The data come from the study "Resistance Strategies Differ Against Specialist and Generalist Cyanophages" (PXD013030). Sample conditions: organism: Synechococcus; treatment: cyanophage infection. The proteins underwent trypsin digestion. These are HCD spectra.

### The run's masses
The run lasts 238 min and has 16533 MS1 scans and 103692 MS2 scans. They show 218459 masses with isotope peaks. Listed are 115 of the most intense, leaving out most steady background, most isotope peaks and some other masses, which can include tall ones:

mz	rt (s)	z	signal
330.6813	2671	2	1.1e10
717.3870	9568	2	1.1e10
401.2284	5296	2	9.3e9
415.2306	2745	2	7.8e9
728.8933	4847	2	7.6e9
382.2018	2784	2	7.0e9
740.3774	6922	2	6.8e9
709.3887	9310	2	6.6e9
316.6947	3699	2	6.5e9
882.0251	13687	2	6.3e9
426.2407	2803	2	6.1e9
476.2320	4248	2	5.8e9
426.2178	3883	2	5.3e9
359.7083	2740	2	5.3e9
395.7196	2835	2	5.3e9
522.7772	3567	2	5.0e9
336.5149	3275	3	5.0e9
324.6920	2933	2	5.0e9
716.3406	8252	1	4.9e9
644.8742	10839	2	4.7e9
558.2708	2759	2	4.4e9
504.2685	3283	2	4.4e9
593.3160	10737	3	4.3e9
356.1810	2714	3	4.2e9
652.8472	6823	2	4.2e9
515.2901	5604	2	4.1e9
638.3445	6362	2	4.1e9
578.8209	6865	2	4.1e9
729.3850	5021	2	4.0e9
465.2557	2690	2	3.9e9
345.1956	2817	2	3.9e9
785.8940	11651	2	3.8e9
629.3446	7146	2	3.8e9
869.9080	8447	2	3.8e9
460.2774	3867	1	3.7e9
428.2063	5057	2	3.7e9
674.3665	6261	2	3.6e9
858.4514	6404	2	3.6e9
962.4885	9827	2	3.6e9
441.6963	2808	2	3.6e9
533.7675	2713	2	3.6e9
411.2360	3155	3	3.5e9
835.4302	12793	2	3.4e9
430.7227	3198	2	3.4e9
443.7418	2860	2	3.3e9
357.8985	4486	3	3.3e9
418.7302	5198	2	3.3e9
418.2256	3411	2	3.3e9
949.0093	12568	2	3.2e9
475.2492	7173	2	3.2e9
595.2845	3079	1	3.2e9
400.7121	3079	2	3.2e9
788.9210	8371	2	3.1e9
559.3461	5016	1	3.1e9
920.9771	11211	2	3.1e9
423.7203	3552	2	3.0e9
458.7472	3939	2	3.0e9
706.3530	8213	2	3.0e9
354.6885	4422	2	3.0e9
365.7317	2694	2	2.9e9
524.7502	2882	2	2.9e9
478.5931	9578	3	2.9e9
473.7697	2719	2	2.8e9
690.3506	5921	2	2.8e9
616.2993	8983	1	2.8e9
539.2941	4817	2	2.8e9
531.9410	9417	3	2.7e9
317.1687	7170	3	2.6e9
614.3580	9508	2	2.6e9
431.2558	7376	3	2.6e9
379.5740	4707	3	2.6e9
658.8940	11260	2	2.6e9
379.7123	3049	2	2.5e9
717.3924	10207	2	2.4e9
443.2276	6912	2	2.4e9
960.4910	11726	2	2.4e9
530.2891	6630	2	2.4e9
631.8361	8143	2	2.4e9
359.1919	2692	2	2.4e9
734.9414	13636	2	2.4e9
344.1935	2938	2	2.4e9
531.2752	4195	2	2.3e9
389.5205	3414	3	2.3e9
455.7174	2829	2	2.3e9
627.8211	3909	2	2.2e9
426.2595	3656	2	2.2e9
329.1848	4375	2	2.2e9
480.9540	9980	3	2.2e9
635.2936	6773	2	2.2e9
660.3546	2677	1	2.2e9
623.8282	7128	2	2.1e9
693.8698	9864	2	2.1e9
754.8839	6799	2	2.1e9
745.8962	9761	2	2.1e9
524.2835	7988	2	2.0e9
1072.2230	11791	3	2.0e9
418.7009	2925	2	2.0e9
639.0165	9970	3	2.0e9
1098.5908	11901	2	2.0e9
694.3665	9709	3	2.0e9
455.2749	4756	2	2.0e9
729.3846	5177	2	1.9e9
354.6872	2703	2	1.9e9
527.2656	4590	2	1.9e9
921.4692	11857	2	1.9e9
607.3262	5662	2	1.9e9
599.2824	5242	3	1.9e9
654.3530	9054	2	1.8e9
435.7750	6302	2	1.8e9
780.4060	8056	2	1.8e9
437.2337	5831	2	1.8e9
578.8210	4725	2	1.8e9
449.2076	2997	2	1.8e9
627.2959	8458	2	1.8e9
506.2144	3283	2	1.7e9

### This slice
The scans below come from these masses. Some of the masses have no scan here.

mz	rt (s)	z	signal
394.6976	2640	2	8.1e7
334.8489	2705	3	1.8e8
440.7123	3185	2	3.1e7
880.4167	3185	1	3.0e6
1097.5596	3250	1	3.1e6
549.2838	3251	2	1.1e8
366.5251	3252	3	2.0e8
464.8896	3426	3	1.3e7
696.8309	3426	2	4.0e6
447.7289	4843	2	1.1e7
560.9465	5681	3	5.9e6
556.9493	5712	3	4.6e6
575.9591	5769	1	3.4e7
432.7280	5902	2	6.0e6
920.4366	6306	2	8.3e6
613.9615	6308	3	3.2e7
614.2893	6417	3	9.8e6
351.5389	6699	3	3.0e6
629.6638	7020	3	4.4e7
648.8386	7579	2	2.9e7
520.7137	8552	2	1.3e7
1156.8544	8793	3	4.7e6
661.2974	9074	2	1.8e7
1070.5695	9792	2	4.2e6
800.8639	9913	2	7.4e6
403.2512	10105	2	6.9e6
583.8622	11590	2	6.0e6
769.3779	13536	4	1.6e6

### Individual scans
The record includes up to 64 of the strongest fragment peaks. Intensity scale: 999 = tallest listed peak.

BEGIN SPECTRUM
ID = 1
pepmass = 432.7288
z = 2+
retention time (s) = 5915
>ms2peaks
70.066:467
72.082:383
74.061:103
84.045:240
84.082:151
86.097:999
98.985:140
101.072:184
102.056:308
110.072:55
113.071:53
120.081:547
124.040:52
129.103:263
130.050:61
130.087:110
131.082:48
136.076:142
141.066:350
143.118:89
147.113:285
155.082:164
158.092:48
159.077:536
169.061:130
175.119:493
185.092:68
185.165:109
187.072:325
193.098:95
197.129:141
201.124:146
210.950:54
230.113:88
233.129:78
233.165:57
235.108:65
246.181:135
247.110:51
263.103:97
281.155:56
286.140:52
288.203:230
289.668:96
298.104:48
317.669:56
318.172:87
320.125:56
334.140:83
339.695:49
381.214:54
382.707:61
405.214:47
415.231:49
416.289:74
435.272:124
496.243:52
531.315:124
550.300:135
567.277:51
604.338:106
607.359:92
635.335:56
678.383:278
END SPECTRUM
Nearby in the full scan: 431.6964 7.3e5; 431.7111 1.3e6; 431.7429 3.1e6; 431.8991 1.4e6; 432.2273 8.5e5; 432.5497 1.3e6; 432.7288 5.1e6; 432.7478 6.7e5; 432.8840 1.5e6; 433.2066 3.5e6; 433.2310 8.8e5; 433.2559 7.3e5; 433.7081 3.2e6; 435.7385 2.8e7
Plausible peptides:
  GEFDAVVK	98%
Labelled peaks: F immonium 120.081, a2 159.077, V immonium 72.082, b2 187.072, E immonium 102.056, y1 147.113, y6 678.383, y1-18 129.103, E-18 immonium 84.045, K-17 immonium 84.082, y2 246.181, b2-18 169.061, y5 531.315, y1-17 130.087, b3 334.140, y4 416.289, internal-DAV 286.140, y6^2 339.695

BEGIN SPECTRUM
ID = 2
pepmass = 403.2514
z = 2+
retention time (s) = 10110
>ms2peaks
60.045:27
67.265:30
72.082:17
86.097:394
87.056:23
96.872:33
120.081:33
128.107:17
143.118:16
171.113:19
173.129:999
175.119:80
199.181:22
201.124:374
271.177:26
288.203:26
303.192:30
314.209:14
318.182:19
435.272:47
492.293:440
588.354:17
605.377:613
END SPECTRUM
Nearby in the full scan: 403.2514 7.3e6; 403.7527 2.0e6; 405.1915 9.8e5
Plausible peptides:
  SLLGFIR	99%
Labelled peaks: a2 173.129, y5 605.377, y4 492.293, L/I immonium 86.097, b2 201.124, y1 175.119, y3 435.272, F immonium 120.081, y5^2 303.192, a1 60.045, y2-17 271.177, y2 288.203, internal-LG 171.113, internal-LGF 318.182, y5-17 588.354, internal-LG-28 143.118, b3 314.209

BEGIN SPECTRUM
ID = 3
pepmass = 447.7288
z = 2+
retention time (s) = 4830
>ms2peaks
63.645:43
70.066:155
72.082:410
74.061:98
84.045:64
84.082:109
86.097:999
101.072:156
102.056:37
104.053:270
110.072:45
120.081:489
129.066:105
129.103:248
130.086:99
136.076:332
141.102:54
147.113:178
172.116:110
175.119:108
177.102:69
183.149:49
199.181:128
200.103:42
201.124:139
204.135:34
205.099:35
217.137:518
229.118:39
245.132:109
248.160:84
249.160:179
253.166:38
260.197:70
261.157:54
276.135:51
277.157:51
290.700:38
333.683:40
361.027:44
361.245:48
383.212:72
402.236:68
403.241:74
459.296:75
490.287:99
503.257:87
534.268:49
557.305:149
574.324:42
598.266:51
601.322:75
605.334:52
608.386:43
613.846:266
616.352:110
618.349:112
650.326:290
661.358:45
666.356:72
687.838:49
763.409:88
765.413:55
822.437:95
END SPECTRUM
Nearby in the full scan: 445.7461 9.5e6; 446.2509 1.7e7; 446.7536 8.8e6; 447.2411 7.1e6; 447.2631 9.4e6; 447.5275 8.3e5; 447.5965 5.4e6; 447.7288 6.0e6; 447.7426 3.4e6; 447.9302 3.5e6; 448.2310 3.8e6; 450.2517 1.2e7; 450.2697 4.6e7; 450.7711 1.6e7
Plausible peptides:
  MLFNQNK	98%
Labelled peaks: L/I immonium 86.097, a2 217.137, F immonium 120.081, y5 650.326, M immonium 104.053, y1-18 129.103, y1 147.113, Q immonium 101.072, K-17 immonium 84.082, b2 245.132, y1-17 130.086, y6 763.409, y4 503.257, Q-17 immonium 84.045, y2 261.157

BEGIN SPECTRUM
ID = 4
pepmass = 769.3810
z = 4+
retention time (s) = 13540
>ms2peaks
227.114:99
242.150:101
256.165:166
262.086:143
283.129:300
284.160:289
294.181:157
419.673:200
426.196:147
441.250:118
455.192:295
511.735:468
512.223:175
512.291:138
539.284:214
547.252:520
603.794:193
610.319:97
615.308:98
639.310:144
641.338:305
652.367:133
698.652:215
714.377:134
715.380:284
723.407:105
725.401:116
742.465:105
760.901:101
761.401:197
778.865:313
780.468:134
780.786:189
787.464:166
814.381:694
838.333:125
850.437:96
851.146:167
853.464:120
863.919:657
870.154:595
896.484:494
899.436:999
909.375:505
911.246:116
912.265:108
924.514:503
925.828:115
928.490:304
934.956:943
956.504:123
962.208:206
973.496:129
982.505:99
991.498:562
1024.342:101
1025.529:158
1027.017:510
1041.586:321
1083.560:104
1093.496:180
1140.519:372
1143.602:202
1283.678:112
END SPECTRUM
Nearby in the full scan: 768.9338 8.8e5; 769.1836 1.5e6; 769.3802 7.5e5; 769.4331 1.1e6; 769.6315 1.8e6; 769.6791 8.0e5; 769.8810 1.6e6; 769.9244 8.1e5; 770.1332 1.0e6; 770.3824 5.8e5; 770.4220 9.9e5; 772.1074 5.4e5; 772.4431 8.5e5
Plausible peptides:
  M[Oxidation]NSAEAFAAIALAAVAC[Carbamidomethyl]DGSLGRDEAHALR	90%
Labelled peaks: y17^2 899.436, y18^2 934.956, y15^2 814.381, y16^2 863.919, y19^2 991.498, y20^2 1027.017, b9 909.375, y14^2 778.865, y12^2 641.338, b11 1093.496, internal-AAI 256.165, b2 262.086, b8 838.333, y21^2 1083.560, internal-AAV 242.150

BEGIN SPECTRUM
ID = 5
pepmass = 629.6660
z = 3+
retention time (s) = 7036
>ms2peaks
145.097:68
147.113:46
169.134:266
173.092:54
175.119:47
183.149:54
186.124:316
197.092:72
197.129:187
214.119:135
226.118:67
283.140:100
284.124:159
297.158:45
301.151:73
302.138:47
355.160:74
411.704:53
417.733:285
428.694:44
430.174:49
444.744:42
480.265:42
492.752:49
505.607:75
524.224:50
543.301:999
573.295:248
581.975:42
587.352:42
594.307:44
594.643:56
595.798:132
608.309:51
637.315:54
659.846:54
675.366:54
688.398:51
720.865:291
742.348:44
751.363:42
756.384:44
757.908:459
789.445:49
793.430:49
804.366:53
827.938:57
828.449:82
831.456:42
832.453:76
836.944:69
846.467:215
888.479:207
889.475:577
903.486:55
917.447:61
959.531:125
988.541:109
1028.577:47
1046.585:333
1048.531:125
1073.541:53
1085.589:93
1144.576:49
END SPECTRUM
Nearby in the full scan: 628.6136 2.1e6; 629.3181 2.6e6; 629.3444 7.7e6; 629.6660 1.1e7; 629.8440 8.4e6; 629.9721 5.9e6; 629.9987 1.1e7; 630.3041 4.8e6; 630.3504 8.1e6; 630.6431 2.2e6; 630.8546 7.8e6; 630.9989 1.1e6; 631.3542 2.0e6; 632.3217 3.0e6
Plausible peptides:
  [Acetyl]-TASAPVKPGSDLRDQFR	99%
Labelled peaks: y13^2 757.908, y6^2 417.733, b3-18 284.124, y10^2 595.798, y4^2 283.140, b4-18 355.160, b2-18 197.092, y15^2 836.944, y15-18^2 827.938, y11^2 659.846, y14^2 793.430, y1 175.119, b3 302.138, y16^3 581.975

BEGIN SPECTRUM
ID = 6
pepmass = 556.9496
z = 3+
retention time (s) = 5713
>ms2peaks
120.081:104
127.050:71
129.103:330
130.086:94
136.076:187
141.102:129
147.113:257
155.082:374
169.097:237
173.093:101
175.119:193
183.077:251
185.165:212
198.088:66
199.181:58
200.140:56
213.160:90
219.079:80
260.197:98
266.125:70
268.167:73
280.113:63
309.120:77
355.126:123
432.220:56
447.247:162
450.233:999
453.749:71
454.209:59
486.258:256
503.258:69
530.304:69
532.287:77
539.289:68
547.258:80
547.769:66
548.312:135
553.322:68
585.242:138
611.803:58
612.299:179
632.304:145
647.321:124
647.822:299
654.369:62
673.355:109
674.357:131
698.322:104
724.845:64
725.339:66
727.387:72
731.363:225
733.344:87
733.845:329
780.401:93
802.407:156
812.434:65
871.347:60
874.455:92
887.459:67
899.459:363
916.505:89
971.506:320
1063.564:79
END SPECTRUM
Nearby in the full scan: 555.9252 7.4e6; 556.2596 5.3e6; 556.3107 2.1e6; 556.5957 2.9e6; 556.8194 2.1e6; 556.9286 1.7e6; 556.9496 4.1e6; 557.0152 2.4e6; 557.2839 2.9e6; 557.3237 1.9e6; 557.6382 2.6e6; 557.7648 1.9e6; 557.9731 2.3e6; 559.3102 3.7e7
Plausible peptides:
  HQSTMIPGYTHLQR	99%
Labelled peaks: y8 971.506, y8^2 486.258, y1 175.119, Y immonium 136.076, b5 585.242, y7 874.455, b2 266.125, y4 553.322, y5 654.369, b4 454.209

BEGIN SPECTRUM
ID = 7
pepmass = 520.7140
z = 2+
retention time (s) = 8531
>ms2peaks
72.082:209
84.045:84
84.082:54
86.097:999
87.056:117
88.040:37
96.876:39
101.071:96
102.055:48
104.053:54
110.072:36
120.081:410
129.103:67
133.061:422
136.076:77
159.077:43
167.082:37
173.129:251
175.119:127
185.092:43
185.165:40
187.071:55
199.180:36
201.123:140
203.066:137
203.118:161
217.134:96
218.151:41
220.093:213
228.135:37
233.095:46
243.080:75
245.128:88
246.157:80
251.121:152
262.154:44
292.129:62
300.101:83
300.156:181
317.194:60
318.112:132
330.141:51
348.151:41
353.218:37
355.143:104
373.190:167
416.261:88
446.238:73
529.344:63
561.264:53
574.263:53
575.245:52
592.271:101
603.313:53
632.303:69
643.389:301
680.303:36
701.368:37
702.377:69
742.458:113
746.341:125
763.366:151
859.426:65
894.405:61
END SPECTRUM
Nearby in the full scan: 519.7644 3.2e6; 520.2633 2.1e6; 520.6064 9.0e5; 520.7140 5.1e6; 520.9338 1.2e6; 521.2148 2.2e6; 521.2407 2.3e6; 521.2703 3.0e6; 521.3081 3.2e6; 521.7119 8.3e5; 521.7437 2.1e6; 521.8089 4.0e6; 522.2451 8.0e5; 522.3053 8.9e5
Plausible peptides:
  EMGMPFQSN	99%
Labelled peaks: y1 133.061, F immonium 120.081, y2 220.093, internal-PFQ 373.190, y2-17 203.066, b3 318.112, N immonium 87.056, y5 592.271, Q immonium 101.071, E-18 immonium 84.045, b3-18 300.101, b2-18 243.080, M immonium 104.053, y5-18 574.263, y5-17 575.245, y3-18 330.141, a1 102.055, a2 233.095, y3 348.151
Probably mixed in: ADLVNLVAAR (2+), giving y1 175.119, b2 187.071, y2 246.157, b3 300.156, y3 317.194, y4 416.261, y5 529.344, y6 643.389, y7 742.458

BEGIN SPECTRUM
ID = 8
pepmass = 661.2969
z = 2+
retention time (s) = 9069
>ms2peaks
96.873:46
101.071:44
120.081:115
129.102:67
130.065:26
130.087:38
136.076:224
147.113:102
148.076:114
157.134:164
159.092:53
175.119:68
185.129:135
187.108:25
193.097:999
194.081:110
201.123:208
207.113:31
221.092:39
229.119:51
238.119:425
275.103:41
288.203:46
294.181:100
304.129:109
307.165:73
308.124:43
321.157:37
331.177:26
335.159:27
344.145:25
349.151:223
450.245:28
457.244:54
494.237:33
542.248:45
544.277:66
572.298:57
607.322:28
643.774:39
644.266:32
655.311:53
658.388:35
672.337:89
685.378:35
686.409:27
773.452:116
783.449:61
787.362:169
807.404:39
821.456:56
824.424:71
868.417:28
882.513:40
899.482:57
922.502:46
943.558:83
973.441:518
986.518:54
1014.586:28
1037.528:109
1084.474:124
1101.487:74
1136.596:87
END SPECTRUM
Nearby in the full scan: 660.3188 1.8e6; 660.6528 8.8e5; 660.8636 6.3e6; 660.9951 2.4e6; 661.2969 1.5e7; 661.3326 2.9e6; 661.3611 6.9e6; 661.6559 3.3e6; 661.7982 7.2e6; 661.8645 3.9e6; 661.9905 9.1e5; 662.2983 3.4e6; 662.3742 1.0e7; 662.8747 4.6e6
Plausible peptides:
  [Carbamidomethyl]-YQWDQSYFK	85%
Labelled peaks: a1 193.097, y7 973.441, Y immonium 136.076, b2 349.151, y6 787.362, y8-17 1084.474, F immonium 120.081, y1 147.113, y2 294.181, y5 672.337, y1-18 129.102, y4 544.277, y3 457.244, y5-17 655.311, W immonium 159.092, y8-18^2 542.248, Q immonium 101.071, b1 221.092, y1-17 130.087, a2 321.157

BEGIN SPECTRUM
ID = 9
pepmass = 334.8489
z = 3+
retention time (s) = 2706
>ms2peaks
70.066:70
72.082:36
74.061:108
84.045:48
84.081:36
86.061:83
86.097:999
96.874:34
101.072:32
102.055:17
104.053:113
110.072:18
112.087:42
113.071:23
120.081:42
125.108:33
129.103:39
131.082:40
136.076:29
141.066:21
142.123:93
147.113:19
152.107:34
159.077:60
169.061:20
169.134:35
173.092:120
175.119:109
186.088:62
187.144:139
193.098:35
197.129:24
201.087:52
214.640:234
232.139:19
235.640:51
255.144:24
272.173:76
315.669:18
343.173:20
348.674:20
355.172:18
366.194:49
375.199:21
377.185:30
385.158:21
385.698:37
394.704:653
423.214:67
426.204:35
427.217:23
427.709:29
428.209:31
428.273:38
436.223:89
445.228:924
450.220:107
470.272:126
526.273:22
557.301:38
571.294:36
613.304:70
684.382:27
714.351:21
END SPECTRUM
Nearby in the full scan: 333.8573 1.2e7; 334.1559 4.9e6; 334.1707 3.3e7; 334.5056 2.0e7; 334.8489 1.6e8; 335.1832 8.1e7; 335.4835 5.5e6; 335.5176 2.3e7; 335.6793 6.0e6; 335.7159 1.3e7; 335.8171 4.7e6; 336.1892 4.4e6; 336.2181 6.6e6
Plausible peptides:
  LTGTSDRPR	99%
Labelled peaks: L/I immonium 86.097, y8^2 445.228, y7^2 394.704, y3^2 214.640, a2 187.144, y1 175.119, T immonium 74.061, y8-18^2 436.223, y2 272.173, P immonium 70.066, y5-17 613.304, internal-TG 159.077, R-17 immonium 112.087, internal-TG-28 131.082, y3 428.273, y7-18^2 385.698, b2-18 197.129, y2-17 255.144, y4-17 526.273, internal-TG-18 141.066, y5^2 315.669

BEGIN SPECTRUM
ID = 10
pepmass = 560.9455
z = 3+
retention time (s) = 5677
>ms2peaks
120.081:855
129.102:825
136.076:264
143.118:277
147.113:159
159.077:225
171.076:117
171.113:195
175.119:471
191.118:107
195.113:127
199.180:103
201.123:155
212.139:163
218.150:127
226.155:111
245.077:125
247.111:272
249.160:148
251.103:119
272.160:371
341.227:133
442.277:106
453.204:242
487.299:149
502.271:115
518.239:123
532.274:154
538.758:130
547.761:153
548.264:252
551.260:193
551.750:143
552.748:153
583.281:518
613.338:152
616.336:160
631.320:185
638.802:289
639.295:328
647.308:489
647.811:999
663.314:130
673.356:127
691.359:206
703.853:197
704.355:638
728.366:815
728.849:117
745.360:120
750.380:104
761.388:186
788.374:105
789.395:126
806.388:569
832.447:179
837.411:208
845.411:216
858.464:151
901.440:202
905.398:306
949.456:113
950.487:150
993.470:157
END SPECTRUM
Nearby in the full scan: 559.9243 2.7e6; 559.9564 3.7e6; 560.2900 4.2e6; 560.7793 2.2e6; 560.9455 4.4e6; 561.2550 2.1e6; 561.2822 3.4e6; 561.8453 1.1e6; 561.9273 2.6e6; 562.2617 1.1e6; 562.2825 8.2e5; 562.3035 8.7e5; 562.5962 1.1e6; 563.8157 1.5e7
Plausible peptides:
  RIATGNDFDESTGGLK	90%
Labelled peaks: F immonium 120.081, y1-18 129.102, b7 728.366, y8 806.388, y7 691.359, y1 147.113, b6 613.338, b10-17^2 551.750, b3 341.227, y7-18 673.356, b4 442.277, y8-18 788.374

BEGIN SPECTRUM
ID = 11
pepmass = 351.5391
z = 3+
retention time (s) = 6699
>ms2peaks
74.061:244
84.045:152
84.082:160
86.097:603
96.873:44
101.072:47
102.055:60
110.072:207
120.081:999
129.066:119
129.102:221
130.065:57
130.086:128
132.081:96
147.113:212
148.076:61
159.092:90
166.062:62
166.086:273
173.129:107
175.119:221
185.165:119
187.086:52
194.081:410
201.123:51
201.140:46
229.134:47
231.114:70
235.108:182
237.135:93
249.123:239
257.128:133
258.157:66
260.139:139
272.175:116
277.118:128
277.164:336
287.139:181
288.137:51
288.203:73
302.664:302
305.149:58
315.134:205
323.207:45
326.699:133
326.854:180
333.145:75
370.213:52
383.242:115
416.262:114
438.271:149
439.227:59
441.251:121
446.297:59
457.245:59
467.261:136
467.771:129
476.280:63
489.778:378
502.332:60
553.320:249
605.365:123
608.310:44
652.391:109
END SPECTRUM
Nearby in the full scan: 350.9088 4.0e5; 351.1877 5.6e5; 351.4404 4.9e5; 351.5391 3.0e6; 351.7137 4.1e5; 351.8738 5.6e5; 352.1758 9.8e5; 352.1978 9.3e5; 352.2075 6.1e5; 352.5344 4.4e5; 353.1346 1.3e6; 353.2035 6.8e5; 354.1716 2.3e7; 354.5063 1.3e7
Plausible peptides:
  TWLVHQLR	99%
Labelled peaks: L/I immonium 86.097, y4^2 277.164, y4 553.320, a1 74.061, y1 175.119, H immonium 110.072, Q-17 immonium 84.045, a2 260.139, y5^2 326.699, y7-17^2 467.771, y6^2 383.242, y3 416.262, y5 652.391, W immonium 159.092, y2 288.203, y7^2 476.280, b2 288.137, Q immonium 101.072

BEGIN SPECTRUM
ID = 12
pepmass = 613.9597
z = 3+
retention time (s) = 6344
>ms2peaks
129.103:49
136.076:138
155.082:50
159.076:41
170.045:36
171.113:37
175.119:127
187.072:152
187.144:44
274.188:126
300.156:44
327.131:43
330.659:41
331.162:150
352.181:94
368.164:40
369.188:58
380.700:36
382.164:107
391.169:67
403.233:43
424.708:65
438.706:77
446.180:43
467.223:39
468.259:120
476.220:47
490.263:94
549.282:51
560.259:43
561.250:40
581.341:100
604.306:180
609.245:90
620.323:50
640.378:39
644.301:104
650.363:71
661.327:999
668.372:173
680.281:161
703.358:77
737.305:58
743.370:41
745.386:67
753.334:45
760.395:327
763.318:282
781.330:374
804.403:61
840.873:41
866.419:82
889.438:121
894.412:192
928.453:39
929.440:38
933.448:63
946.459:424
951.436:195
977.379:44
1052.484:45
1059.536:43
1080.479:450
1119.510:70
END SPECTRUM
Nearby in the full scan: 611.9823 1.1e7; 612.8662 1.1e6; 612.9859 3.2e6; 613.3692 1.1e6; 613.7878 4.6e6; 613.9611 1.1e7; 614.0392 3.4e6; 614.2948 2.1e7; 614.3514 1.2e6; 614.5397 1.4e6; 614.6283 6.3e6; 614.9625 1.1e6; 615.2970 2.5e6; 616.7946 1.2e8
Plausible peptides:
  REC[Carbamidomethyl]YATLGEVGNSEVR	99%
Labelled peaks: y6 661.327, b9 1080.479, y9 946.459, b6 781.330, y7 760.395, b6-18 763.318, b8 951.436, b7 894.412, y5 604.306, b5 680.281, internal-GE 187.072, Y immonium 136.076, y1 175.119, y2 274.188, y8 889.438, b6-18^2 382.164, y6-17 644.301, y4 490.263, b4 609.245, a7 866.419, b7-18^2 438.706, b6^2 391.169, b8^2 476.220, a6 753.334, a9 1052.484, internal-LGE 300.156, y10 1059.536, y3 403.233, b3 446.180, y7-17 743.370, internal-GE-28 159.076, y9-18 928.453, y9-17 929.440, internal-LG 171.113, y7^2 380.700

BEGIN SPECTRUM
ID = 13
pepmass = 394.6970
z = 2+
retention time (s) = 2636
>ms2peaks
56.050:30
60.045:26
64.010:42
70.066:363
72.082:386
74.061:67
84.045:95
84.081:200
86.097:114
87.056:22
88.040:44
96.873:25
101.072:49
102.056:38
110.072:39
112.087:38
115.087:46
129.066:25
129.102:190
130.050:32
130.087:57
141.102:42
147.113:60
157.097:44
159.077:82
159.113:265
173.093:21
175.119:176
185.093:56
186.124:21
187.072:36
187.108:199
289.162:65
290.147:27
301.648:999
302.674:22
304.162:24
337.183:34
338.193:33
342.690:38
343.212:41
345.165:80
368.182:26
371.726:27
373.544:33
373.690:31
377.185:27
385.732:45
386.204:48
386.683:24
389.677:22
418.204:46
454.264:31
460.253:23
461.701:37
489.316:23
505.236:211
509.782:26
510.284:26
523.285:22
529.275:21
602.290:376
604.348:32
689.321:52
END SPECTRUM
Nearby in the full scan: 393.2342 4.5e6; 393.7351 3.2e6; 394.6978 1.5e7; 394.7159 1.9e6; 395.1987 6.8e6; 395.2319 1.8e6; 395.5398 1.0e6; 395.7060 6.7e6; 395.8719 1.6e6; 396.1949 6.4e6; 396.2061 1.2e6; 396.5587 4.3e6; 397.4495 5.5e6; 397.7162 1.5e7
Plausible peptides:
  VSPSENR	90%
Labelled peaks: y5^2 301.648, V immonium 72.082, y5 602.290, P immonium 70.066, a2 159.113, y4 505.236, b2 187.108, y1 175.119, E-18 immonium 84.045, y6^2 345.165, y2 289.162, internal-SP 185.093, y6 689.321, y3 418.204, internal-SP-28 157.097, E immonium 102.056, R-17 immonium 112.087, S immonium 60.045, N immonium 87.056

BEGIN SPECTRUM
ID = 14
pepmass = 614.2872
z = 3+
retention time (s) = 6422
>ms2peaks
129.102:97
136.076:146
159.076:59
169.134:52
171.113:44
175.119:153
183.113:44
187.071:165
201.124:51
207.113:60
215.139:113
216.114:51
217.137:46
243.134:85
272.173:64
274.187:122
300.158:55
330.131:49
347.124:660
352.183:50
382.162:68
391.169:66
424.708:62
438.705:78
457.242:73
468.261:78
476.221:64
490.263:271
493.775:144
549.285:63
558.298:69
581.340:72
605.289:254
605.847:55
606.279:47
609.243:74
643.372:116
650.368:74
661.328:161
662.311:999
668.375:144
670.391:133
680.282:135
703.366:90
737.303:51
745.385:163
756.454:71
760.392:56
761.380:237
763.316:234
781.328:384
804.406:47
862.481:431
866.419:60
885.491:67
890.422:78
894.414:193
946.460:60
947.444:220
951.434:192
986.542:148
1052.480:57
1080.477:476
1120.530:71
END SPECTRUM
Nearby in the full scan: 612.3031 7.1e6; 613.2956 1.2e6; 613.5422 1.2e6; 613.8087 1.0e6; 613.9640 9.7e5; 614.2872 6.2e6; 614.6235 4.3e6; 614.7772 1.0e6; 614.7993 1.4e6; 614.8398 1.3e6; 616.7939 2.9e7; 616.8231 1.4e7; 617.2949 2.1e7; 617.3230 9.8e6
Relative to scan 12, this peptide measures about 0.98 Da heavier. Shared peaks include scan 12's b6^2, b7, b8, b8^2, b9, y1, y2 and y4. Shifted by that mass: that scan's y5 to 605.289, y6 to 662.311, y7 to 761.380, y8 to 890.422, y9 to 947.444.
Plausible peptides:
  REC[Carbamidomethyl]YATLGEVGN[Deamidated]SEVR	99%
Labelled peaks: y6 662.311, b9 1080.477, b6 781.328, y4 490.263, y5 605.289, y7 761.380, b6-18 763.316, y9 947.444, b7 894.414, b8 951.434, internal-GE 187.071, y1 175.119, Y immonium 136.076, b5 680.282, y2 274.187, internal-TL 215.139, b7-18^2 438.705, y8 890.422, b4 609.243, b6-18^2 382.162, b6^2 391.169, b8^2 476.221, a7 866.419, internal-GE-28 159.076, a9 1052.480, internal-LGE 300.158, internal-LG 171.113

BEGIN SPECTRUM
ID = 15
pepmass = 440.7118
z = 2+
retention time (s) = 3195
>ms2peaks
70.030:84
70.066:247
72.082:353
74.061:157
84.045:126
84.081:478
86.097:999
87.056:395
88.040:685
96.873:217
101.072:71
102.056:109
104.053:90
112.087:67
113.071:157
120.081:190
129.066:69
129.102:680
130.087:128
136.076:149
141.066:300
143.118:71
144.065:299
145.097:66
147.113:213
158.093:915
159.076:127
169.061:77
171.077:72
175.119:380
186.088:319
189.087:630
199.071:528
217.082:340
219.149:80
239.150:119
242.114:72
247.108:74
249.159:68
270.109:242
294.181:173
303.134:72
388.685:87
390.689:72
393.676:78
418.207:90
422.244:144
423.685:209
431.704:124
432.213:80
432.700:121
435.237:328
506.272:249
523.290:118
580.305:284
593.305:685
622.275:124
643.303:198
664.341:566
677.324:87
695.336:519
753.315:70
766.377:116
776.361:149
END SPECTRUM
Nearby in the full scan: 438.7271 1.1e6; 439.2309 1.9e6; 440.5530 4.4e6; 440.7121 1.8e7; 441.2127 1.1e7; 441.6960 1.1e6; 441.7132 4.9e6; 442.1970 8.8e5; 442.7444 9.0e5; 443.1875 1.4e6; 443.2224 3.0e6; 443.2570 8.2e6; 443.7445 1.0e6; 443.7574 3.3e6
Plausible peptides:
  DTASAPYR	99%
Labelled peaks: y1-17 158.093, a1 88.040, y5 593.305, a2 189.087, y6 664.341, b2-18 199.071, y1 175.119, b2 217.082, y3 435.237, internal-AS-18 141.066, y4 506.272, P immonium 70.066, b3-18 270.109, T immonium 74.061, Y immonium 136.076, internal-AS 159.076, precursor-18^2 431.704, y3-17 418.207, R-17 immonium 112.087

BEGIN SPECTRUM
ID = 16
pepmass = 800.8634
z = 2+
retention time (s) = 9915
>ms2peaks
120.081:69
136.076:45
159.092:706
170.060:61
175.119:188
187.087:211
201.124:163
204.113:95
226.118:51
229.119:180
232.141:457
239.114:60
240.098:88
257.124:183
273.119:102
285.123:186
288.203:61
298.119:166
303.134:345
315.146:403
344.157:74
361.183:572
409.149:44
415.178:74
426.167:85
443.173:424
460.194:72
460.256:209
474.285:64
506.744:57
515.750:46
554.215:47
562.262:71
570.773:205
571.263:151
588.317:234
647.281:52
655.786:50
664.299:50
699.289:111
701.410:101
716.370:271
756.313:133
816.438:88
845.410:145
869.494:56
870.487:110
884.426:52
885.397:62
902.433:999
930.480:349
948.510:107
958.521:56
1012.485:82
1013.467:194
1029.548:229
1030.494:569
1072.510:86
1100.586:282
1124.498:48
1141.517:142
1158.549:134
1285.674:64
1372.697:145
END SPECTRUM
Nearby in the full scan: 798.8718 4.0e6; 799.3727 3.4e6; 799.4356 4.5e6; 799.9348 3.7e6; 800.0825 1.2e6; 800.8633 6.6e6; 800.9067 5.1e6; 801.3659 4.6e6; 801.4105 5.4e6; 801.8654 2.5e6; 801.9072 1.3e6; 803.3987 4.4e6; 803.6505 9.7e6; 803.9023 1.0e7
Plausible peptides:
  C[Pyro-carbamidomethyl]IWQQGEQQVEGR	70%
Labelled peaks: y8 902.433, W immonium 159.092, y3 361.183, y9 1030.494, y2 232.141, b3 443.173, internal-WQ 315.146, y6 716.370, y5 588.317, y4 460.256, y10-18^2 570.773, y9-17 1013.467, y1 175.119, internal-QQ 257.124, internal-VE 229.119, internal-VE-28 201.124, y10-17^2 571.263, y7 845.410, y10-17 1141.517, y10 1158.549, b6 756.313, b5 699.289, y9-18 1012.485, y3-17 344.157, a3 415.178, y8-17 885.397, y9-18^2 506.744, y8-18 884.426, y11-17^2 664.299, y9^2 515.750

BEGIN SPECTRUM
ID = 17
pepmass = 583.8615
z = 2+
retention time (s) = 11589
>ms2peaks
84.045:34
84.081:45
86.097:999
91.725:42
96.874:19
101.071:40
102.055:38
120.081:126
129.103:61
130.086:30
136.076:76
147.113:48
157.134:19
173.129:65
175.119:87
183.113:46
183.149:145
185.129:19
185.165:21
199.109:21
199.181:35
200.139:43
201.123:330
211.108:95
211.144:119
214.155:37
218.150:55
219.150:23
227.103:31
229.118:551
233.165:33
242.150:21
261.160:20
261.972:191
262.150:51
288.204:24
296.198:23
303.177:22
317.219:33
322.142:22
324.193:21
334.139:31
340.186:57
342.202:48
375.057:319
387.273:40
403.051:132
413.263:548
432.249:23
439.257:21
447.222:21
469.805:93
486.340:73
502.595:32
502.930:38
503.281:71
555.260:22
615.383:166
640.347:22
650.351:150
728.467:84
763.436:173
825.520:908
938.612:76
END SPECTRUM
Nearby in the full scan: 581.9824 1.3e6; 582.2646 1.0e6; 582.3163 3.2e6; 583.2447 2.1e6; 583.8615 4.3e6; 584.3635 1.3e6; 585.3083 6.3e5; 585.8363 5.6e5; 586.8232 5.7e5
Plausible peptides:
  EVIPLEVVLR	99%
Labelled peaks: L/I immonium 86.097, y7 825.520, b2 229.118, y7^2 413.263, a2 201.123, y5 615.383, internal-IP-28 183.149, internal-IP 211.144, b2-18 211.108, y8^2 469.805, y1 175.119, y6 728.467, y8 938.612, y4 486.340, internal-PLE 340.186, b3 342.202, y3 387.273, a1 102.055, E-18 immonium 84.045, y2 288.204, b3-18 324.193, b4 439.257

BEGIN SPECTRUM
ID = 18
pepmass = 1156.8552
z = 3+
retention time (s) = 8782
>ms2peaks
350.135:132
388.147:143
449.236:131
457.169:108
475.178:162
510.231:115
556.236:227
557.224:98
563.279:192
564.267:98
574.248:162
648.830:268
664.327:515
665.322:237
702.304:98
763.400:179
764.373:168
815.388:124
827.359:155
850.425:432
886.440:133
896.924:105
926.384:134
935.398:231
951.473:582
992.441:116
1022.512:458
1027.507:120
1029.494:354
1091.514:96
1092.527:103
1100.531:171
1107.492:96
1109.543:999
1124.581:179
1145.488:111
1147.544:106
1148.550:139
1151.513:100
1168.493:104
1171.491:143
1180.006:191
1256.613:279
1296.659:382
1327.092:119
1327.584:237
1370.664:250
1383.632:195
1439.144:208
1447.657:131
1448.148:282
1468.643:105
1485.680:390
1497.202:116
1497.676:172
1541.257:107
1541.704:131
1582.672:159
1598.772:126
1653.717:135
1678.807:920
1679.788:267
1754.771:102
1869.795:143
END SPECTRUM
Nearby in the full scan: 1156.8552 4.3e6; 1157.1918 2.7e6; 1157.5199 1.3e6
Plausible peptides:
  DTGNSVQLEDRHTDATDIDNFSATSITNNSTK picked at isotope +1	50%
  DTGNSVQLEDRHTDATDIDN[Deamidated]FSATSITNNSTK	35%
Labelled peaks (first sequence): y6 664.327, y26^2+i 1448.148, y24^2+i 1327.584, b6-18 556.236, y26-17^2 1439.144, y25^2 1383.632, y5 563.279, b5 475.178, b6 574.248, b4 388.147, y4 449.236, y26^2 1447.657, b8 815.388, y24^2 1327.092, y27^2 1497.202, b5-18 457.169, b7 702.304, b6-17 557.224

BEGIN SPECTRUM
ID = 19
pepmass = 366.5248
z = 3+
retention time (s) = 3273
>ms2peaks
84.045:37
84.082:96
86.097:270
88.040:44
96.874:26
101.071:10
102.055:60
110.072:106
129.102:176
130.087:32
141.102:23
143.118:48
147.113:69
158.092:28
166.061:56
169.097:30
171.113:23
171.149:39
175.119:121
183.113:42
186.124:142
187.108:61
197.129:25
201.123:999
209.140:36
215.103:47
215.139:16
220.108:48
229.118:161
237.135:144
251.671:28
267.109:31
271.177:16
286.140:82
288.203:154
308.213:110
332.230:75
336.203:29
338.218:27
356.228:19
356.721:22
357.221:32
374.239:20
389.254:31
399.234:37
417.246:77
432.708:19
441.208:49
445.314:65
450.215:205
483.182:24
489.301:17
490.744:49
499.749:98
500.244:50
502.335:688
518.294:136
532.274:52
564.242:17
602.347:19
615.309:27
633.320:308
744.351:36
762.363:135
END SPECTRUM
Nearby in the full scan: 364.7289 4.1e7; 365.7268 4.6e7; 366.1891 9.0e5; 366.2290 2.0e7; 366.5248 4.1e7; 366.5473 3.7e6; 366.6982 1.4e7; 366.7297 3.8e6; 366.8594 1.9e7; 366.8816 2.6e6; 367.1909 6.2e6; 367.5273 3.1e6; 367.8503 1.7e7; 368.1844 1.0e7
Plausible peptides:
  VVHETDELR	99%
Labelled peaks: y5 633.320, L/I immonium 86.097, y7^2 450.215, y2 288.203, y6 762.363, y1 175.119, H immonium 110.072, y8^2 499.749, y3 417.246, E immonium 102.055, y4 532.274, y7-18^2 441.208, y8-18^2 490.744, D immonium 88.040, a2 171.149, y3-18 399.234, E-18 immonium 84.045, y6-18 744.351, b3 336.203, y1-17 158.092, y5-18 615.309, internal-HETD 483.182, y2-17 271.177

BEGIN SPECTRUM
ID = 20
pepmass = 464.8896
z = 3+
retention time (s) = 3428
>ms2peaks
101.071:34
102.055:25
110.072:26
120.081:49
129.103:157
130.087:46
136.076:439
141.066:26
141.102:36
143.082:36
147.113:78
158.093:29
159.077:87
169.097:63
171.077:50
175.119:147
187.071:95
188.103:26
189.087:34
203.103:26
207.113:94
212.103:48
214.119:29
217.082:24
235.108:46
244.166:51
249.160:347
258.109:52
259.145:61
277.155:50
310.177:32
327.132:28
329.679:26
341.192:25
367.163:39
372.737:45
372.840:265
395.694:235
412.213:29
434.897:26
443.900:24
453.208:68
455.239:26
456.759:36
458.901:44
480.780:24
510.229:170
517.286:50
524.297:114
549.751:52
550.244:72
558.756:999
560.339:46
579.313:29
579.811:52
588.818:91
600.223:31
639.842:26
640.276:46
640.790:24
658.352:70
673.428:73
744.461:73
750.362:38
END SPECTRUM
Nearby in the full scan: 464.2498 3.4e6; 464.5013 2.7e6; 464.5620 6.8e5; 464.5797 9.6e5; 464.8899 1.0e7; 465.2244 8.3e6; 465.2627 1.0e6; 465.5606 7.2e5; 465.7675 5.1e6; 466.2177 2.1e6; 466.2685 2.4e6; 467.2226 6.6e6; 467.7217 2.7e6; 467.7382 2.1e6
Plausible peptides:
  LYPNDGTDEGRR	99%
Labelled peaks: y10^2 558.756, Y immonium 136.076, a2 249.160, y10^3 372.840, y7^2 395.694, y9^2 510.229, y1 175.119, internal-EG 187.071, internal-GT 159.077, y10-17^2 550.244, y8^2 453.208, y4^2 259.145, y10-18^2 549.751, b2 277.155, y4 517.286, internal-PN 212.103, internal-TD-28 189.087, internal-PNDGTD 600.223, y1-17 158.093, internal-PND 327.132, internal-GT-18 141.066, E immonium 102.055, internal-TD 217.082

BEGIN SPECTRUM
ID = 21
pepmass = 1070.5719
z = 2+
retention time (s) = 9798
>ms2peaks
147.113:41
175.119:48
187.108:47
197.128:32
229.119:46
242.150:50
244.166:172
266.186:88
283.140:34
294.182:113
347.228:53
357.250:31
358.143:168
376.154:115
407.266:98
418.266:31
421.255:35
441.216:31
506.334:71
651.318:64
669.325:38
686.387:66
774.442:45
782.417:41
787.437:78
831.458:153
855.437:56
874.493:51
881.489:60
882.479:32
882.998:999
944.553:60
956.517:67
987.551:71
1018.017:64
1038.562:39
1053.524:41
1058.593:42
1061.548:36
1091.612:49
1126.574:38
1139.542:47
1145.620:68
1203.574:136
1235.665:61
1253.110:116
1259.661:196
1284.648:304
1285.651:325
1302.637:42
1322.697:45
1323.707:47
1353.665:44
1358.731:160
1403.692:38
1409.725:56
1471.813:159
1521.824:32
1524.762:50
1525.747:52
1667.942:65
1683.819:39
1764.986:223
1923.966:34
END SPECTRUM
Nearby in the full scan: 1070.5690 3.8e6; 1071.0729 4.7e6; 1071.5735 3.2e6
Plausible peptides:
  EVM[Oxidation]PPVLVNSASLTGSGQLPK	99%
Labelled peaks: y18^2 882.998, y18 1764.986, y13 1259.661, y2 244.166, b3-18 358.143, y14 1358.731, y15 1471.813, b3 376.154, internal-PPV 294.182, internal-PPVL 407.266, y8 787.437, internal-PPVLV 506.334, y10 987.551, y12 1145.620, y19^2 956.517, y7 686.387, y17 1667.942, b6-18 651.318, b8 881.489, y18-17^2 874.493, internal-QL 242.150, b2 229.119, y11 1058.593, b7 782.417, y1 147.113, b6 669.325, internal-PV 197.128, internal-VM[Oxidation]PP 441.216, y3 357.250

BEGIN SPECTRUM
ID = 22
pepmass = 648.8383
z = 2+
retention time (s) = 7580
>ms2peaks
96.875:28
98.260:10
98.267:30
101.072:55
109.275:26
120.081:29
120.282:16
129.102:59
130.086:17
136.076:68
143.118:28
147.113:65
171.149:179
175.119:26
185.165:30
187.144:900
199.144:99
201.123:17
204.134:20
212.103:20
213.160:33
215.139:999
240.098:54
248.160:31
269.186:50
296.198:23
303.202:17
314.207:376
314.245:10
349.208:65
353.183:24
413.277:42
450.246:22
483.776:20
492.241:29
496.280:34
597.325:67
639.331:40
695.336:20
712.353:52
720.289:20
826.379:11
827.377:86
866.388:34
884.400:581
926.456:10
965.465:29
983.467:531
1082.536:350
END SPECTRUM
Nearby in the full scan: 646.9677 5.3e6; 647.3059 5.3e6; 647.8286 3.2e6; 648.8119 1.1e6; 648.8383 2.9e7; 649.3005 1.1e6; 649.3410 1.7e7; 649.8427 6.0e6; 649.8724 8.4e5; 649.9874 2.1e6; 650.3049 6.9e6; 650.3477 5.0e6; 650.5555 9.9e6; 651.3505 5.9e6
Plausible peptides:
  TLVVGDDTFTTK	99%
Labelled peaks: b2 215.139, a2 187.144, y8 884.400, y9 983.467, b3 314.207, y10 1082.536, internal-VV-28 171.149, internal-VV 199.144, y7 827.377, y5 597.325, y3 349.208, y1 147.113, y1-18 129.102, y6 712.353, b4 413.277, y4 496.280, y8-18 866.388, internal-LV 213.160, y2 248.160, internal-LV-28 185.165, F immonium 120.081, y9^2 492.241, y9-18 965.465, b3-18 296.198, y1-17 130.086

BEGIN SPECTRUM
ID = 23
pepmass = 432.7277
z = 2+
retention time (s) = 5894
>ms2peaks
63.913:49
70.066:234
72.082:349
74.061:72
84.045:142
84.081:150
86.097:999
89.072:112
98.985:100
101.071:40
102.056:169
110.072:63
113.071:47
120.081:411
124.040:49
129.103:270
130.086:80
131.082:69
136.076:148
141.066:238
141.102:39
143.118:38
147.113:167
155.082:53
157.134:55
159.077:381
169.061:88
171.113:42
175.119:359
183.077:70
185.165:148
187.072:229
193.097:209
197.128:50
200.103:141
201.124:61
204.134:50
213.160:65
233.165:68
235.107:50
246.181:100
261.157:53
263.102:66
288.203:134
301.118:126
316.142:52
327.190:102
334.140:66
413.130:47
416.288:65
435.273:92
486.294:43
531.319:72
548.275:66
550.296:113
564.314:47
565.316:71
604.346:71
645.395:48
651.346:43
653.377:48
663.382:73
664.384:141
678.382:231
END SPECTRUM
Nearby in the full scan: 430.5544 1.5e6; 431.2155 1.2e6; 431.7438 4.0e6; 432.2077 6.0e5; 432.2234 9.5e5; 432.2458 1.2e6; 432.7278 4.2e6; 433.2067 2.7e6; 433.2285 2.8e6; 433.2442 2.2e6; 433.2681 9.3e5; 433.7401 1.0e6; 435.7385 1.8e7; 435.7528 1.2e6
Same precursor as scan 1 and at about the same time. Shared peaks include that scan's b2, b3, y1, y2, y4, y5 and y6.
Plausible peptides:
  GEFDAVVK	98%
Labelled peaks: F immonium 120.081, a2 159.077, V immonium 72.082, y1-18 129.103, y6 678.382, b2 187.072, E immonium 102.056, y1 147.113, K-17 immonium 84.081, E-18 immonium 84.045, y2 246.181, b2-18 169.061, y1-17 130.086, y5 531.319, b3 334.140, y4 416.288

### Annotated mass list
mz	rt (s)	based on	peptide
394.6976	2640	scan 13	VSPSENR
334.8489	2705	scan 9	LTGTSDRPR
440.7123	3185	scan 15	DTASAPYR
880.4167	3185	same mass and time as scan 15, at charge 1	DTASAPYR
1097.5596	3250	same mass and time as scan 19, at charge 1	VVHETDELR
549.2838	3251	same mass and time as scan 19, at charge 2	VVHETDELR
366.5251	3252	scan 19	VVHETDELR
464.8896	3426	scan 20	LYPNDGTDEGRR
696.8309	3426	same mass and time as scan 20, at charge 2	LYPNDGTDEGRR
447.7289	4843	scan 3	MLFNQNK
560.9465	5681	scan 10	RIATGNDFDESTGGLK
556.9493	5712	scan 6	HQSTMIPGYTHLQR
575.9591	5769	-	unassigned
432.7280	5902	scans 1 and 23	GEFDAVVK
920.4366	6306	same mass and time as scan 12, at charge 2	REC[Carbamidomethyl]YATLGEVGNSEVR
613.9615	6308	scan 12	REC[Carbamidomethyl]YATLGEVGNSEVR
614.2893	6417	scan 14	REC[Carbamidomethyl]YATLGEVGN[Deamidated]SEVR
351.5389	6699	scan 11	TWLVHQLR
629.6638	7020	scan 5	[Acetyl]-TASAPVKPGSDLRDQFR
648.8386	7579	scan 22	TLVVGDDTFTTK
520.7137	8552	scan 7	EMGMPFQSN
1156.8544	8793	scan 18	DTGNSVQLEDRHTDATDIDNFSATSITNNSTK picked at isotope +1 (modification uncertain)
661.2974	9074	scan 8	[Carbamidomethyl]-YQWDQSYFK
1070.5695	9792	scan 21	EVM[Oxidation]PPVLVNSASLTGSGQLPK
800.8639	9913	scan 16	C[Pyro-carbamidomethyl]IWQQGEQQVEGR (uncertain)
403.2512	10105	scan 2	SLLGFIR
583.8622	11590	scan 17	EVIPLEVVLR
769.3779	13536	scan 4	M[Oxidation]NSAEAFAAIALAAVAC[Carbamidomethyl]DGSLGRDEAHALR